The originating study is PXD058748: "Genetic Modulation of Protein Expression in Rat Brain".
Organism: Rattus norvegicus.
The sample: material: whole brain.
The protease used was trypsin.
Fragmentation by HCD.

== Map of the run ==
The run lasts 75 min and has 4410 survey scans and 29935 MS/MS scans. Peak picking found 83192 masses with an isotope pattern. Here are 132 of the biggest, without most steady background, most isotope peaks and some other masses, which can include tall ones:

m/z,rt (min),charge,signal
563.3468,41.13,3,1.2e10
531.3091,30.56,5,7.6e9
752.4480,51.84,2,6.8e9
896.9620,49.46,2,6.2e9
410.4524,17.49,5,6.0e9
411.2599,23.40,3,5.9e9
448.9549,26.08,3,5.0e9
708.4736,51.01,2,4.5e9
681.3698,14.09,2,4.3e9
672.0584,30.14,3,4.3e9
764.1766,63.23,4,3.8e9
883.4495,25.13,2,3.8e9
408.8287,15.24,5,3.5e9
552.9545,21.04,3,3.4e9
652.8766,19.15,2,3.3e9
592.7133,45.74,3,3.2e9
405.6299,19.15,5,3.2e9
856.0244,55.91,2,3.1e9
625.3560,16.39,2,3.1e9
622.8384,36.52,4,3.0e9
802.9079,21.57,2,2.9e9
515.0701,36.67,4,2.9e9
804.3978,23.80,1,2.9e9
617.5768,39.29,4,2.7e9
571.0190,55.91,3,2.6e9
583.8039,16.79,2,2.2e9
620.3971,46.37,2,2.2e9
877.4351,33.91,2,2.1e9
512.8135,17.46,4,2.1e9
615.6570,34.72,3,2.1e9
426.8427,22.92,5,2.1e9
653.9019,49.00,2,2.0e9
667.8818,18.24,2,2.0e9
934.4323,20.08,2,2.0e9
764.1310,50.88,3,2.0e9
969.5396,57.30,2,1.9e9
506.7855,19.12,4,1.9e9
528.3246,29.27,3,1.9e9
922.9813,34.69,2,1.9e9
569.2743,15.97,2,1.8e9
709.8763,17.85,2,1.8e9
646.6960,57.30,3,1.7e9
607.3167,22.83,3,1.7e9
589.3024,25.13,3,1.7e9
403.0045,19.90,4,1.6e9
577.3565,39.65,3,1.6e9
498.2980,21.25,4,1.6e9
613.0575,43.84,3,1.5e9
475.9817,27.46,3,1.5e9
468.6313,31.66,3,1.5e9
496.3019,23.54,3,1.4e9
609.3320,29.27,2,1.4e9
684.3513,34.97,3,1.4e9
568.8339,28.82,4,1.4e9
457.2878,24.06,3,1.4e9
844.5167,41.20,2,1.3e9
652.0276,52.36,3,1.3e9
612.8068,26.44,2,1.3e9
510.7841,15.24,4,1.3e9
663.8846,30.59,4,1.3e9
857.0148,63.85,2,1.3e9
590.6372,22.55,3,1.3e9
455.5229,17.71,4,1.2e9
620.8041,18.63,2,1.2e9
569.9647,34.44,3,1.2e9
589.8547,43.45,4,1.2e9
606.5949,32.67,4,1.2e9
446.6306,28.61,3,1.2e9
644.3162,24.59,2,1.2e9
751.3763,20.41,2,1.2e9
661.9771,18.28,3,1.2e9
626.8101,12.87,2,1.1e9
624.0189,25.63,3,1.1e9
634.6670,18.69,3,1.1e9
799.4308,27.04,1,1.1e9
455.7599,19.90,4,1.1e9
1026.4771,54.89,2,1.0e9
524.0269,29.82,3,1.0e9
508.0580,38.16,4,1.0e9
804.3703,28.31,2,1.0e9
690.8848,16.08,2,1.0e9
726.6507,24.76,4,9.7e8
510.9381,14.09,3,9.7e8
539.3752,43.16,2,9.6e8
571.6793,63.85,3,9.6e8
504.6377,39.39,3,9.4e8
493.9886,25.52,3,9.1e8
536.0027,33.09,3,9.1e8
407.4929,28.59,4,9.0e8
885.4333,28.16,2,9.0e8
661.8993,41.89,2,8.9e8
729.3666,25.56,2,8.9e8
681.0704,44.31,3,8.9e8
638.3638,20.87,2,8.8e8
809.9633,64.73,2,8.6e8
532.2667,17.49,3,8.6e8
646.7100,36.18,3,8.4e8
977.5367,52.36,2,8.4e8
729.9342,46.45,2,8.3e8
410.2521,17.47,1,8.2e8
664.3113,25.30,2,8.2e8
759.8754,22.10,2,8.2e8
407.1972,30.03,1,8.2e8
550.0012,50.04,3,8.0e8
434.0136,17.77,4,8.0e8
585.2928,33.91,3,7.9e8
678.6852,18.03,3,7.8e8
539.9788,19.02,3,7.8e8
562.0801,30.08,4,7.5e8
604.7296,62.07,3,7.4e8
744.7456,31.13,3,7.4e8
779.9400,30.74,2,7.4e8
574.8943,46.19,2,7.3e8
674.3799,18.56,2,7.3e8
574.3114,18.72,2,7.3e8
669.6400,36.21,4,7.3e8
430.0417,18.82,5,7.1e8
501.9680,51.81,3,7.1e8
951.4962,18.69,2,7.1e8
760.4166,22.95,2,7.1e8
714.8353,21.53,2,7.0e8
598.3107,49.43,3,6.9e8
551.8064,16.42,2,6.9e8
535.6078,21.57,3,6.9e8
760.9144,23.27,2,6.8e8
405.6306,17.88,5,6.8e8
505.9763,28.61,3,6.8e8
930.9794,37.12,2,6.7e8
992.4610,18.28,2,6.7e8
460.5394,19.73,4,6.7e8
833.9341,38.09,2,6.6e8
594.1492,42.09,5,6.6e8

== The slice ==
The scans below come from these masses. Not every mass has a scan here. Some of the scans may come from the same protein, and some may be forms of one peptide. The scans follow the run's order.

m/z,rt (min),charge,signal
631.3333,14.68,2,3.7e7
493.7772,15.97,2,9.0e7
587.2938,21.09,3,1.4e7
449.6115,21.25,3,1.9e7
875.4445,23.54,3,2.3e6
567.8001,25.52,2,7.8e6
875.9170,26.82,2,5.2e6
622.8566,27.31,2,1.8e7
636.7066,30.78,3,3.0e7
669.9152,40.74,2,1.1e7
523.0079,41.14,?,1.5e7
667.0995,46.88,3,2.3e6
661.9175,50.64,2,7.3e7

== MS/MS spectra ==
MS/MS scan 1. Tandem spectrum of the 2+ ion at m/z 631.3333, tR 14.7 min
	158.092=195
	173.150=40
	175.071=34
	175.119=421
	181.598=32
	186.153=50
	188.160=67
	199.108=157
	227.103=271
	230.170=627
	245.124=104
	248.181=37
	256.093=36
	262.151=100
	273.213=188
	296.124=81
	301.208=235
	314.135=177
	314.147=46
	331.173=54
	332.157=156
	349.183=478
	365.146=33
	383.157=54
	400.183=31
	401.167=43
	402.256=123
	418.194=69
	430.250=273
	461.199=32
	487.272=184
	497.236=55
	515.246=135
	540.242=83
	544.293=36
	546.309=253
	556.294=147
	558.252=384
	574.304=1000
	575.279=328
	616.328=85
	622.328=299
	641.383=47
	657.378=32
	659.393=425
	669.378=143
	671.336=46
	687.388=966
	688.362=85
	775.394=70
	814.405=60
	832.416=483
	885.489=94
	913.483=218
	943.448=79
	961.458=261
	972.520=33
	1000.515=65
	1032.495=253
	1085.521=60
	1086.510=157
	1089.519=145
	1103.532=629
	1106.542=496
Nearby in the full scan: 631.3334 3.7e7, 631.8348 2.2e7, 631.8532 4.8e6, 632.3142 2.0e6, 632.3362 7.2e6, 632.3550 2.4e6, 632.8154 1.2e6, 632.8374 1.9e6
Fragment assignments:
y1-NH3 158.092
SS internal 175.071
y1 175.119
PE-CO internal 199.108
PE internal 227.103
intact tag 230.170
y2-NH3 245.124
y2 262.151
a1 273.213
PES-H2O internal 296.124
b1 301.208
PES internal 314.135
y3-H2O 331.173
y3-NH3 332.157
y3 349.183
PESS internal 401.167
a2 402.256
b2 430.250
y4-NH3 461.199
b3 487.272
a4 546.309
b4-H2O 556.294
y5-NH3 558.252
b4 574.304
y5 575.279
p-H2O++ 622.328
a5 659.393
b5-H2O 669.378
y6-NH3 671.336
b5 687.388
y6 688.362
y7 775.394
y8-H2O 814.405
y8 832.416
a7 885.489
b7 913.483
y9-H2O 943.448
y9 961.458
a8 972.520
b8 1000.515
Candidate: [+229.1629]-AEGSLPESSR, very strong

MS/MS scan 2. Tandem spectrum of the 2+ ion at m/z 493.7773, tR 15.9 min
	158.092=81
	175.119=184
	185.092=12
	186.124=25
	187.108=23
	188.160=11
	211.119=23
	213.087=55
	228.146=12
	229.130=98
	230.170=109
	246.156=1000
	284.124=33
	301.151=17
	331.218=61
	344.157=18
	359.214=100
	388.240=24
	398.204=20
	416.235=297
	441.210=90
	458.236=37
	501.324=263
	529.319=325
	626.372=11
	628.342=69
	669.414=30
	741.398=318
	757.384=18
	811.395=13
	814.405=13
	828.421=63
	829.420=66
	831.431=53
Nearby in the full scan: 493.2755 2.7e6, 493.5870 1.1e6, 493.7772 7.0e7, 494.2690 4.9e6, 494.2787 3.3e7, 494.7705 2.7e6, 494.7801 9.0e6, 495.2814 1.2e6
Fragment assignments:
y1-NH3 158.092
y1 175.119
PD-CO internal 185.092
PD internal 213.087
y2-H2O 228.146
y2-NH3 229.130
intact tag 230.170
y2 246.156
PDA internal 284.124
a1 331.218
y3-NH3 344.157
b1 359.214
a2 388.240
b2 416.235
y4-NH3 441.210
y4 458.236
a3 501.324
b3 529.319
b4 626.372
y6 628.342
b5 741.398
Candidate: [+229.1629]-EGIPDAR, very strong

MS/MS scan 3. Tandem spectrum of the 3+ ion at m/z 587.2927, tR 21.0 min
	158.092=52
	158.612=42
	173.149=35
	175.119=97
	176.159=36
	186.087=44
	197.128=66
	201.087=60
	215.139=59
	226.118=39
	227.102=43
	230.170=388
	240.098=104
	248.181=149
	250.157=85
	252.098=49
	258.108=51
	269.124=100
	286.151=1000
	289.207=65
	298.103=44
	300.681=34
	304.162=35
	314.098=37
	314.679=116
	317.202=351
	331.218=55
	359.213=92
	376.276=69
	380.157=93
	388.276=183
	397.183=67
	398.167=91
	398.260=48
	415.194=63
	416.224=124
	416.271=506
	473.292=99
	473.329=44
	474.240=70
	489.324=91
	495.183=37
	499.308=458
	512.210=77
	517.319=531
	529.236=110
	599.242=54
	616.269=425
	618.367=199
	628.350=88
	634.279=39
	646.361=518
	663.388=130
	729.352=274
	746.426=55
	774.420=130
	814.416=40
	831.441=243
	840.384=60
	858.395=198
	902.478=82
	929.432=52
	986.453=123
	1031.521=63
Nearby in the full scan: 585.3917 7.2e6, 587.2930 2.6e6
Fragment assignments:
y1-NH3 158.092
y1 175.119
intact tag 230.170
b2 398.260
b7 831.441
y7-H2O 840.384
y7 858.395
b8 902.478
y8 929.432
Candidate: [+229.1629]-APSASSTAAASFFC[+57.0215]R, weak

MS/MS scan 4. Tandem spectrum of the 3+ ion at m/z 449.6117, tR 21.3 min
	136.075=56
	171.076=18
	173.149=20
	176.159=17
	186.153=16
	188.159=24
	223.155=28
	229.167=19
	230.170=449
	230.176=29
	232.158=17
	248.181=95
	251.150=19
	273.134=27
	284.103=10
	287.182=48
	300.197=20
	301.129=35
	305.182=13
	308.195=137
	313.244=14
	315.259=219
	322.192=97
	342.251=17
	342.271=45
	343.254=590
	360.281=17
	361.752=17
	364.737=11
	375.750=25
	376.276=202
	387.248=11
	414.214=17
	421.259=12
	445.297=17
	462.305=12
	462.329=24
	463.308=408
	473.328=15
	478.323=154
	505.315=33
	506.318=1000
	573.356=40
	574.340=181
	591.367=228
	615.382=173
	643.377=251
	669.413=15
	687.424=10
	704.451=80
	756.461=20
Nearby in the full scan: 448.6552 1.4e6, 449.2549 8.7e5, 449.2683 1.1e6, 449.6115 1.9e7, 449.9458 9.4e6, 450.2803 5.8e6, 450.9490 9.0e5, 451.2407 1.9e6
Fragment assignments:
imm. Y 136.075
y2-H2O++ 223.155
intact tag 230.170
y2++ 232.158
HL internal 251.150
YH-CO internal 273.134
y3-H2O++ 287.182
YH internal 301.129
a1 315.259
b3++ 322.192
b1 343.254
y1 376.276
YHL internal 414.214
y5++ 421.259
y2-H2O 445.297
y2 463.308
a2 478.323
b2 506.318
y3-H2O 573.356
y3-NH3 574.340
y3 591.367
a3 615.382
b3 643.377
y4-NH3 687.424
y4 704.451
b4 756.461
Candidate: [+229.1629]-IYHLQSK[+229.1629], very strong

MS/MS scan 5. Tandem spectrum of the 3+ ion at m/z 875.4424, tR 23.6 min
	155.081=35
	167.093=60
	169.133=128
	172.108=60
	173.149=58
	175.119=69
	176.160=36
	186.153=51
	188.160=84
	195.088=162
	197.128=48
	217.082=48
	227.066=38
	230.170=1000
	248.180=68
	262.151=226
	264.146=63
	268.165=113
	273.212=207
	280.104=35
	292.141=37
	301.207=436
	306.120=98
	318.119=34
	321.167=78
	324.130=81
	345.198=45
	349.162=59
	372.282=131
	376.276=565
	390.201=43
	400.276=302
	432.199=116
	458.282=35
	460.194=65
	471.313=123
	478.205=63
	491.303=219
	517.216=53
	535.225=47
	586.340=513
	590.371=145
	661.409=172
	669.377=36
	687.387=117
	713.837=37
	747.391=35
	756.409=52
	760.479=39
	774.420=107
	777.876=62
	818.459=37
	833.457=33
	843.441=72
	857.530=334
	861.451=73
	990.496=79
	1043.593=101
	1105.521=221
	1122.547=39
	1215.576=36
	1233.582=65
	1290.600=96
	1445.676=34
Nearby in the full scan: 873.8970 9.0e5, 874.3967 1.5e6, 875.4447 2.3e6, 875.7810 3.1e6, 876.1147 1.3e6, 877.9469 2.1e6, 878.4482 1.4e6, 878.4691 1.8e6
Fragment assignments:
GP internal 155.081
GH-CO internal 167.093
PV-CO internal 169.133
GH internal 195.088
PV internal 197.128
DT internal 217.082
intact tag 230.170
PVA internal 268.165
a1 273.212
PGH internal 292.141
b1 301.207
HGE-H2O internal 306.120
HGE internal 324.130
GPGH internal 349.162
a2 372.282
y1 376.276
b2 400.276
b3 471.313
PGHGE internal 478.205
y2 491.303
b4 586.340
y3 590.371
y4 661.409
b5-H2O 669.377
b5 687.387
b6-H2O 756.409
y5 760.479
b6 774.420
a7 833.457
b7-H2O 843.441
y6 857.530
b7 861.451
b8 990.496
y8 1043.593
b9 1105.521
b10-H2O 1215.576
b10 1233.582
b11 1290.600
Candidate: [+229.1629]-AVADTSSEDQGPGHGEPVAVDK[+229.1629], very strong

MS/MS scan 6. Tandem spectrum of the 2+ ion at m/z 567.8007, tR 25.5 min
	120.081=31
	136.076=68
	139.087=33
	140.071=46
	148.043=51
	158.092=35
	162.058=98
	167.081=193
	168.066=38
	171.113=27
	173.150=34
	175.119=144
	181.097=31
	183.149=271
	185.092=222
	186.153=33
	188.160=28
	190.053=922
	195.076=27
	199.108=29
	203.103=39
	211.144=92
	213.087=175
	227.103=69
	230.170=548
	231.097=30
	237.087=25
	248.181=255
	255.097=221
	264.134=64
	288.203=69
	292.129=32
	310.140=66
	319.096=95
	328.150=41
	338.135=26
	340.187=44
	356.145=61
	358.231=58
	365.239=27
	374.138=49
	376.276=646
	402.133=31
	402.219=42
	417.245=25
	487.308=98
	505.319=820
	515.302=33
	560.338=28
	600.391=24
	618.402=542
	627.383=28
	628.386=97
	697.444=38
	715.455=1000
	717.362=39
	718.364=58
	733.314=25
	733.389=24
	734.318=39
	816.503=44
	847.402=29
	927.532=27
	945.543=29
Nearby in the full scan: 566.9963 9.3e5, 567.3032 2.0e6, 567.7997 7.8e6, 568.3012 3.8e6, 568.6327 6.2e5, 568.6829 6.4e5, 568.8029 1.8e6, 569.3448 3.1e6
Fragment assignments:
a1 162.058
TP-CO internal 171.113
TP-H2O internal 181.097
PL-CO internal 183.149
b1 190.053
TP internal 199.108
ET-CO internal 203.103
PL internal 211.144
ET-H2O internal 213.087
intact tag 230.170
ET internal 231.097
b2-CH4SO 255.097
ETP-H2O internal 310.140
b2 319.096
ETP internal 328.150
PLE internal 340.187
b3-CH4SO 356.145
y4++ 358.231
y1 376.276
b3-H2O 402.133
y2-H2O 487.308
y2 505.319
y3-H2O 600.391
y3 618.402
y4-H2O 697.444
y4 715.455
y5 816.503
y6-H2O 927.532
y6 945.543
Candidate: [+42.0106]-M[+15.9949]ETPLEK[+229.1629], very strong

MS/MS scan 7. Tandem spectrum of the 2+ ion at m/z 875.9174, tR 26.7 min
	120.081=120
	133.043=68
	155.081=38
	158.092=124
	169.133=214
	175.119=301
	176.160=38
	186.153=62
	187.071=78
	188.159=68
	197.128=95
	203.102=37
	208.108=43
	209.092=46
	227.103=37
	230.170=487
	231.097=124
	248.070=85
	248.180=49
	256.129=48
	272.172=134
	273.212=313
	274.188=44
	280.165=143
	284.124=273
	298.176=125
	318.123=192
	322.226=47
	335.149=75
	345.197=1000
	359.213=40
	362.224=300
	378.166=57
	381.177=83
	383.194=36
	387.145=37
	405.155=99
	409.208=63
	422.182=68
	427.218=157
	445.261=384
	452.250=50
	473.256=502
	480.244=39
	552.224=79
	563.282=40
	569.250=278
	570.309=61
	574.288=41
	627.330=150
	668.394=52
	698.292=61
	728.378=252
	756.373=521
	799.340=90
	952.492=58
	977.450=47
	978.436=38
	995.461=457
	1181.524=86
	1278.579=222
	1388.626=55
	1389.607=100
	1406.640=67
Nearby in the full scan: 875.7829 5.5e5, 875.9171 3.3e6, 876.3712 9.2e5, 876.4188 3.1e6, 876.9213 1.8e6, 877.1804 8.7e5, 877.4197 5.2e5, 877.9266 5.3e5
Fragment assignments:
imm. F 120.081
imm. C(cam) 133.043
PG internal 155.081
y1-NH3 158.092
PV-CO internal 169.133
y1 175.119
GE internal 187.071
PV internal 197.128
TE-CO internal 203.102
EP-H2O internal 209.092
EP internal 227.103
intact tag 230.170
TE internal 231.097
SC[+57.0215] internal 248.070
PVT-H2O internal 280.165
PGE internal 284.124
PVT internal 298.176
y2-NH3 318.123
y2 335.149
b1 345.197
TEF internal 378.166
PGEP internal 381.177
GEPV internal 383.194
y3-NH3 405.155
y3 422.182
EPVT internal 427.218
a2 445.261
b2 473.256
PGEPV internal 480.244
y4-NH3 552.224
y4 569.250
b3 570.309
PVTEF internal 574.288
b4 627.330
y5 698.292
a5 728.378
b5 756.373
y6 799.340
b7 952.492
y8-H2O 977.450
y8-NH3 978.436
y8 995.461
y10 1181.524
y11 1278.579
y12-H2O 1388.626
y12-NH3 1389.607
y12 1406.640
Candidate: [+229.1629]-DQPGEPVTEFSC[+57.0215]R, very strong

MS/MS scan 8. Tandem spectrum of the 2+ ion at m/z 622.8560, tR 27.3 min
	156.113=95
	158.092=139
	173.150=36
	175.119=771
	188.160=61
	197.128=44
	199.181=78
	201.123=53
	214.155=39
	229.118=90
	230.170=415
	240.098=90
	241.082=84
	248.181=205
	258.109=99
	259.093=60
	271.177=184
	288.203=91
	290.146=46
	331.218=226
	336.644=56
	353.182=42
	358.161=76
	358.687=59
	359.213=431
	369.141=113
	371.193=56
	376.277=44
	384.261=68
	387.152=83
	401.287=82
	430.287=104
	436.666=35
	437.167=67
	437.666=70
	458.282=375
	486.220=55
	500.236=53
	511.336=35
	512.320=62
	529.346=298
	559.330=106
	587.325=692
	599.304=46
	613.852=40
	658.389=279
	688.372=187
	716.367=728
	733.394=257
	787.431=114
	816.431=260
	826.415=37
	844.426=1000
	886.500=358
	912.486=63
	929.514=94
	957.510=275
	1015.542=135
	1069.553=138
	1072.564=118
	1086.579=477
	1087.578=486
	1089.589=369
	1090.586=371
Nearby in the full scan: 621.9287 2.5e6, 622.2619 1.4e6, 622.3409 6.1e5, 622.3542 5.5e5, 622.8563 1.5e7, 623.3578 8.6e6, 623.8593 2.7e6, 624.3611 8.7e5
Fragment assignments:
y1-NH3 158.092
y1 175.119
VE-CO internal 201.123
VE internal 229.118
intact tag 230.170
EQ-H2O internal 240.098
EE-H2O internal 241.082
EQ internal 258.109
EE internal 259.093
y2-NH3 271.177
y2 288.203
a1 331.218
EQL-H2O internal 353.182
VEE internal 358.161
b1 359.213
EEQ-H2O internal 369.141
EQL internal 371.193
y3-NH3 384.261
EEQ internal 387.152
y3 401.287
a2 430.287
b2 458.282
VEEQ internal 486.220
EEQL internal 500.236
y4-H2O 511.336
y4-NH3 512.320
y4 529.346
a3 559.330
b3 587.325
p-H2O++ 613.852
y5 658.389
a4 688.372
b4 716.367
y6 787.431
a5 816.431
b5-H2O 826.415
b5 844.426
y7 886.500
a6 929.514
b6 957.510
Candidate: [+229.1629]-EVEEQLIR, very strong

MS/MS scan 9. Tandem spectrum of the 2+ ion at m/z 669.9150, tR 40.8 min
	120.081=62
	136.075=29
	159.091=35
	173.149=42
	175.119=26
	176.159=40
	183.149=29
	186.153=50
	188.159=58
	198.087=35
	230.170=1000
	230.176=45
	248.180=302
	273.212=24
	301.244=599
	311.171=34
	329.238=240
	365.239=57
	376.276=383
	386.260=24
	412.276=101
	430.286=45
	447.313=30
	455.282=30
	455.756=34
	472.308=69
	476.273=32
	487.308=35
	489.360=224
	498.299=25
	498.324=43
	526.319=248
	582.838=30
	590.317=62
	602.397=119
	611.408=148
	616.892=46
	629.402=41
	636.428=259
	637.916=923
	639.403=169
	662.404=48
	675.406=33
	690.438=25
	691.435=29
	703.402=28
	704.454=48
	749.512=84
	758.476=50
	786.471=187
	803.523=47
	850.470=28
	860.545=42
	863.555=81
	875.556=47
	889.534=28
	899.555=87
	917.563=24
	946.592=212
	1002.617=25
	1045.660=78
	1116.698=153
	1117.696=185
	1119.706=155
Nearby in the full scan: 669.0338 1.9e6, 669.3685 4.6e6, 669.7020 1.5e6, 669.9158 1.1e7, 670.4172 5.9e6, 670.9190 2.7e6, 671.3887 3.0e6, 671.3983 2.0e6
Fragment assignments:
imm. F 120.081
intact tag 230.170
a1 301.244
b1 329.238
y1 376.276
b2-CH4SO 412.276
b2 476.273
y2 489.360
b3-CH4SO 526.319
b3 590.317
y3 636.428
p-CH4SO++ 637.916
b4-CH4SO 639.403
a4 675.406
b4 703.402
y4 749.512
b5-CH4SO 786.471
b5 850.470
y5 863.555
b6-CH4SO 899.555
y6-CH4SO 946.592
Candidate: [+229.1629]-VM[+15.9949]NIFLK[+229.1629], very strong

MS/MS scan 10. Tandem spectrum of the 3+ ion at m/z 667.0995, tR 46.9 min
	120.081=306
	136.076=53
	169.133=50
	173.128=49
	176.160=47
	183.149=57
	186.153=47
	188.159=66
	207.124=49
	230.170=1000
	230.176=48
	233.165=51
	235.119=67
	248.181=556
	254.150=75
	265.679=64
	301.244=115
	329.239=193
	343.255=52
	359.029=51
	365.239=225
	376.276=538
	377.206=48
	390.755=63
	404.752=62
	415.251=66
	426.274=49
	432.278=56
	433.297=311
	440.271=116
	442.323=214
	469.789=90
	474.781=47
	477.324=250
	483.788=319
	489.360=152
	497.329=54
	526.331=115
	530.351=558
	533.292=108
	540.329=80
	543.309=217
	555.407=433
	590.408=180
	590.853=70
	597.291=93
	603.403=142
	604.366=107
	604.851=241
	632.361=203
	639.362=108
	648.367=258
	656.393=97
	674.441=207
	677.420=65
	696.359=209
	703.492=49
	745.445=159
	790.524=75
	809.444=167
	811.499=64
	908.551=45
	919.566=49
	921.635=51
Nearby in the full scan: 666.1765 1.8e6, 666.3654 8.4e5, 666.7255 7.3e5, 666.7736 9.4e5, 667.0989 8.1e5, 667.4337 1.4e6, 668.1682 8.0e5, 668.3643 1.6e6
Fragment assignments:
intact tag 230.170
PVG internal 254.150
a1 301.244
b1 329.239
y1 376.276
b2 442.323
y7-NH3++ 474.781
y2 489.360
b3 555.407
y3 603.403
y4 674.441
y5 811.499
y6 908.551
b7 921.635
Candidate: [+229.1629]-VILIPVGIGPHANLK[+229.1629], very strong

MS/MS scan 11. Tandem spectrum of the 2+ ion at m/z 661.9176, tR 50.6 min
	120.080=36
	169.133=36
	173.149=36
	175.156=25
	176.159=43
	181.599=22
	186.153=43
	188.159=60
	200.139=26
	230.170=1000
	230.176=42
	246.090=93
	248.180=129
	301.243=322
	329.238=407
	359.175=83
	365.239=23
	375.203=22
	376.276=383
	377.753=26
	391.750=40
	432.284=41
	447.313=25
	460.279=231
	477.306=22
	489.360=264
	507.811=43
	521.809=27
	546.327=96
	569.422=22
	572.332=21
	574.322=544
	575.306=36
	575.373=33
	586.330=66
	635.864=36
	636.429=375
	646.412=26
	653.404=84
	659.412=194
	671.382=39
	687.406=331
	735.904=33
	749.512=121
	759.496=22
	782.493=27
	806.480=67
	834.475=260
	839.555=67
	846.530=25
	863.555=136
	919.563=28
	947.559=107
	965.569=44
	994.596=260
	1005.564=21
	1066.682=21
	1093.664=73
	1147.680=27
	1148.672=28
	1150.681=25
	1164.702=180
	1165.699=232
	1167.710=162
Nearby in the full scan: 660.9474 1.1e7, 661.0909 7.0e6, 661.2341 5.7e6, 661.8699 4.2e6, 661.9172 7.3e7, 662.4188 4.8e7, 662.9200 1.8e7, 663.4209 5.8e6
Compared with scan 9, the neutral mass is about 15.99 Da lighter. The peaks in common include that scan's b1, y1, y2, y3, y4 and y5. Moved by the same mass: scan 9's b2 to 460.279, b3 to 574.322, b4 to 687.406, b5 to 834.475.
Fragment assignments:
imm. F 120.080
intact tag 230.170
MN internal 246.090
a1 301.243
b1 329.238
MNI internal 359.175
NIF internal 375.203
y1 376.276
y5++ 432.284
b2 460.279
y2 489.360
a3 546.327
b3 574.322
y3 636.429
p-NH3++ 653.404
a4 659.412
b4 687.406
y4 749.512
a5 806.480
b5 834.475
y5-NH3 846.530
y5 863.555
a6 919.563
b6 947.559
y6 994.596
Candidate: [+229.1629]-VMNIFLK[+229.1629], very strong

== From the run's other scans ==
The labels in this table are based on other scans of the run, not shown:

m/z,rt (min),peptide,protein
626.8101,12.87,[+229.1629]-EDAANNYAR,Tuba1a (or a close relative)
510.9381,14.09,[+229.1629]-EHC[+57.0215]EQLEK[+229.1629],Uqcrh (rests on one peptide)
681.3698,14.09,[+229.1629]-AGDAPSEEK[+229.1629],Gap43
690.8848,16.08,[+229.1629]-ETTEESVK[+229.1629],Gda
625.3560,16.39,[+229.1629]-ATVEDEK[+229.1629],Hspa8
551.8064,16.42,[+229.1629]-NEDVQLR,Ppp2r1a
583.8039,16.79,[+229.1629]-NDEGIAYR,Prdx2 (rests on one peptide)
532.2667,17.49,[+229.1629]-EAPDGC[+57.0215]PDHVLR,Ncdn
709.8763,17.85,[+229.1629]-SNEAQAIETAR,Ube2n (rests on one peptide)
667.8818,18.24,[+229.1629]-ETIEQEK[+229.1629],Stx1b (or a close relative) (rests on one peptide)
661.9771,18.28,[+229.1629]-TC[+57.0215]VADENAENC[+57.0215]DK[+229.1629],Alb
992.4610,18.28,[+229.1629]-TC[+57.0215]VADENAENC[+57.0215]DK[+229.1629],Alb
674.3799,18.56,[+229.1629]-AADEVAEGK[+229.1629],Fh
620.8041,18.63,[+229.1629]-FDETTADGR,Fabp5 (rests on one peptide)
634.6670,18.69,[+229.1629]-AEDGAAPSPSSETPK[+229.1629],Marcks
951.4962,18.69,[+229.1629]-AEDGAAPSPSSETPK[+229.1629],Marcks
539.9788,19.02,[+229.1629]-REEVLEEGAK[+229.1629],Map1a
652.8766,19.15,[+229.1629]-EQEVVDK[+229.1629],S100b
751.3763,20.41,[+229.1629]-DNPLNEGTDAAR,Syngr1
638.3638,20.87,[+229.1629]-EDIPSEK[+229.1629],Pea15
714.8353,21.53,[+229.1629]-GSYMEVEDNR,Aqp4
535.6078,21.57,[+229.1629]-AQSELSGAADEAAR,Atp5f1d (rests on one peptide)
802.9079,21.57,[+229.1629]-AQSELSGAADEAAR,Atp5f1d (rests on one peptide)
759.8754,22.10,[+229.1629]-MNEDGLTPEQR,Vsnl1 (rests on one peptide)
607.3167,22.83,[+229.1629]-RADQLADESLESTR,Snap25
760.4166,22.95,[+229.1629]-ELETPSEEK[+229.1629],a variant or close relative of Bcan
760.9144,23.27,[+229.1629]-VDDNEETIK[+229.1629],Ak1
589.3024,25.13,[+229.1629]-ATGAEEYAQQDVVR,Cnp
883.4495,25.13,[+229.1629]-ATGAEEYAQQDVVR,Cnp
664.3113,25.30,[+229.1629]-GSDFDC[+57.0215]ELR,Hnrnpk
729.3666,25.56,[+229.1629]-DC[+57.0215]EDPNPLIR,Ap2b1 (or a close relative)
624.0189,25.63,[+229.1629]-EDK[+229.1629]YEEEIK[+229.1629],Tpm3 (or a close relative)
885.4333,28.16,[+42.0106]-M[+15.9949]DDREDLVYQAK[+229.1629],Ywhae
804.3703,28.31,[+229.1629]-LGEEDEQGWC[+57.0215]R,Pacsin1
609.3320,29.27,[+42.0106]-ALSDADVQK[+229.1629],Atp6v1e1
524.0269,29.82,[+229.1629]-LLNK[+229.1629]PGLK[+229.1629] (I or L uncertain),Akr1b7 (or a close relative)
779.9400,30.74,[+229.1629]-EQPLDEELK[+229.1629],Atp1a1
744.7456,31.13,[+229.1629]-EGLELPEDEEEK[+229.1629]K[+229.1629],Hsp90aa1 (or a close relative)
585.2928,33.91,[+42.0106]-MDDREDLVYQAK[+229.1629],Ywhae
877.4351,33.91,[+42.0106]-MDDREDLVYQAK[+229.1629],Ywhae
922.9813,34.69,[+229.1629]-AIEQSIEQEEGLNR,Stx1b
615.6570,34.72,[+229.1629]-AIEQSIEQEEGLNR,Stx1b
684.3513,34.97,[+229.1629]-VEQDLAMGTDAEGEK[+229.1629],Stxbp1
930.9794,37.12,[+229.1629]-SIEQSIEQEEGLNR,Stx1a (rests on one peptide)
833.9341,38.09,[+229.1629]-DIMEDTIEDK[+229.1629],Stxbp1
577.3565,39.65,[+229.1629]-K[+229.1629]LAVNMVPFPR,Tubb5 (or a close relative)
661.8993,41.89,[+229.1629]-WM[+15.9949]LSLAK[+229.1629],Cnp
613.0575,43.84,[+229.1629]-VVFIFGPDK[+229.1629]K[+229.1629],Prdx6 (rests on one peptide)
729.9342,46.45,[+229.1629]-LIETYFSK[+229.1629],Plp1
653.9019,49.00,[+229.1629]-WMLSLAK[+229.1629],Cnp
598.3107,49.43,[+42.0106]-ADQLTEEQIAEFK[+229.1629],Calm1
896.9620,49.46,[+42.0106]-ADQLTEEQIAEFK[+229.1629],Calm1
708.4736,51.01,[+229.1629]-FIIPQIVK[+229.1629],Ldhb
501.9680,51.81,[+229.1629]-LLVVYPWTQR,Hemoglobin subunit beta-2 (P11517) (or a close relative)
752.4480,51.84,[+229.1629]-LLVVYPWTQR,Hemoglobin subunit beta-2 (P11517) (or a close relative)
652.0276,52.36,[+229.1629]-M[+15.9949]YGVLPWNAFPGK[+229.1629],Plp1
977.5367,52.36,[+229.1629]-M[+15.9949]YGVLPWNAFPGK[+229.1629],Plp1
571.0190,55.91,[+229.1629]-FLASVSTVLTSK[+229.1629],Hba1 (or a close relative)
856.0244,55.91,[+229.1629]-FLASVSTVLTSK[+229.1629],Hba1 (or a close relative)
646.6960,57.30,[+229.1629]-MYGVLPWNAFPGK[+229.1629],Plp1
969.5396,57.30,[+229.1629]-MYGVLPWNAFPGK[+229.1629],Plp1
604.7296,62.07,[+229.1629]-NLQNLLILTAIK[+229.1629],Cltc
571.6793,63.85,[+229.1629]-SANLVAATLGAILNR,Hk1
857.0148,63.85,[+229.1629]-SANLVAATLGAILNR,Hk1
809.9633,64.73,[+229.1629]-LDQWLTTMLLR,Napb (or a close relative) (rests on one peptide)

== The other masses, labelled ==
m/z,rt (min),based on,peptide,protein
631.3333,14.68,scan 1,[+229.1629]-AEGSLPESSR,Ace
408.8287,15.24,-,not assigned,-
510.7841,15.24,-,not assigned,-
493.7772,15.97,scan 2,[+229.1629]-EGIPDAR,C3
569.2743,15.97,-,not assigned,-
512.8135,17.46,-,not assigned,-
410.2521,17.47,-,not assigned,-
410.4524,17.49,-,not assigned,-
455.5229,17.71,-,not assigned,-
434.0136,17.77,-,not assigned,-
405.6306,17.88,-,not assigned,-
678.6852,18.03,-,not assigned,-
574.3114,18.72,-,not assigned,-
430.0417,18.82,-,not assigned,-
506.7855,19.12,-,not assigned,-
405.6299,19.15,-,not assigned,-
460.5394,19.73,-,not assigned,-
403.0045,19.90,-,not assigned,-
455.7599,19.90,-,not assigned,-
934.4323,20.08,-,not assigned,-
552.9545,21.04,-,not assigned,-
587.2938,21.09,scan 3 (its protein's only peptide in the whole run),[+229.1629]-APSASSTAAASFFC[+57.0215]R (only a guess),"Jpt1, if the peptide is right (rests on one peptide)"
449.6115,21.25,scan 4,[+229.1629]-IYHLQSK[+229.1629],Pitpna
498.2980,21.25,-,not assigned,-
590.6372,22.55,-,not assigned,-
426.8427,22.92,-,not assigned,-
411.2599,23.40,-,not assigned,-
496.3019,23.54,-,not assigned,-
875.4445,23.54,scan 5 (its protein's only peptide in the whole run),[+229.1629]-AVADTSSEDQGPGHGEPVAVDK[+229.1629],Zhx3 (rests on one peptide)
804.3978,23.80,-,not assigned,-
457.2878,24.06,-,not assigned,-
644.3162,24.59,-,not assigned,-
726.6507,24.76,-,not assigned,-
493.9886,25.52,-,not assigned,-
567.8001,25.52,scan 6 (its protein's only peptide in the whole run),[+42.0106]-M[+15.9949]ETPLEK[+229.1629],S100a5 (rests on one peptide)
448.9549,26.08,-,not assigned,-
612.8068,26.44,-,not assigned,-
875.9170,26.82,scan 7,[+229.1629]-DQPGEPVTEFSC[+57.0215]R,Cspg4
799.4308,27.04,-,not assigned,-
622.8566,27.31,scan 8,[+229.1629]-EVEEQLIR,Cspg4
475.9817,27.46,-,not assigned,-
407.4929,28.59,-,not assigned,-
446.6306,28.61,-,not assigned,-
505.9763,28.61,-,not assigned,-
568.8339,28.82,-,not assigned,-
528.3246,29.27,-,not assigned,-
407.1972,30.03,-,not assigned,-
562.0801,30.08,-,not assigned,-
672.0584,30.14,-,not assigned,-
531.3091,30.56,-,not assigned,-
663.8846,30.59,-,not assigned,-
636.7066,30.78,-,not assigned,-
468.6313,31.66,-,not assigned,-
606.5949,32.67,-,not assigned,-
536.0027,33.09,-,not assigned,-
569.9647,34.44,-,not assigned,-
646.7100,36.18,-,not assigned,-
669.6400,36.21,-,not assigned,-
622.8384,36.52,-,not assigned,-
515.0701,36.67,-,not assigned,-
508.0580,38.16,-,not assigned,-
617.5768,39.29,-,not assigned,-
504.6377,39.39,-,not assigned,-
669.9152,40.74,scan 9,[+229.1629]-VM[+15.9949]NIFLK[+229.1629],C3
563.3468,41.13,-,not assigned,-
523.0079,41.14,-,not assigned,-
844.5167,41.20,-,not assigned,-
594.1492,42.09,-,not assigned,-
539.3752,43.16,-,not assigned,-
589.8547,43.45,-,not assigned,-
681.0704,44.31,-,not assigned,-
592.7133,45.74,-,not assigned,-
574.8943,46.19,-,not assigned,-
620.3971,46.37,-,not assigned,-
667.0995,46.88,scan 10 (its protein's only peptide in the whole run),[+229.1629]-VILIPVGIGPHANLK[+229.1629],Vwf (rests on one peptide)
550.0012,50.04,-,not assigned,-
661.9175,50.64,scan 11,[+229.1629]-VMNIFLK[+229.1629],C3
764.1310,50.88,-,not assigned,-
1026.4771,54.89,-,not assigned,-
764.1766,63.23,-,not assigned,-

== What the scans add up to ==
- Scans 2, 9 and 11: 2 peptides of Complement C3 (C3, P01026). These scans cover residues 428-434 and 790-796 of its 1663 residues.
- Scans 7 and 8: 2 peptides of Chondroitin sulfate proteoglycan 4 (Cspg4, Q00657). These scans cover residues 608-620 and 1428-1435 of its 2326 residues.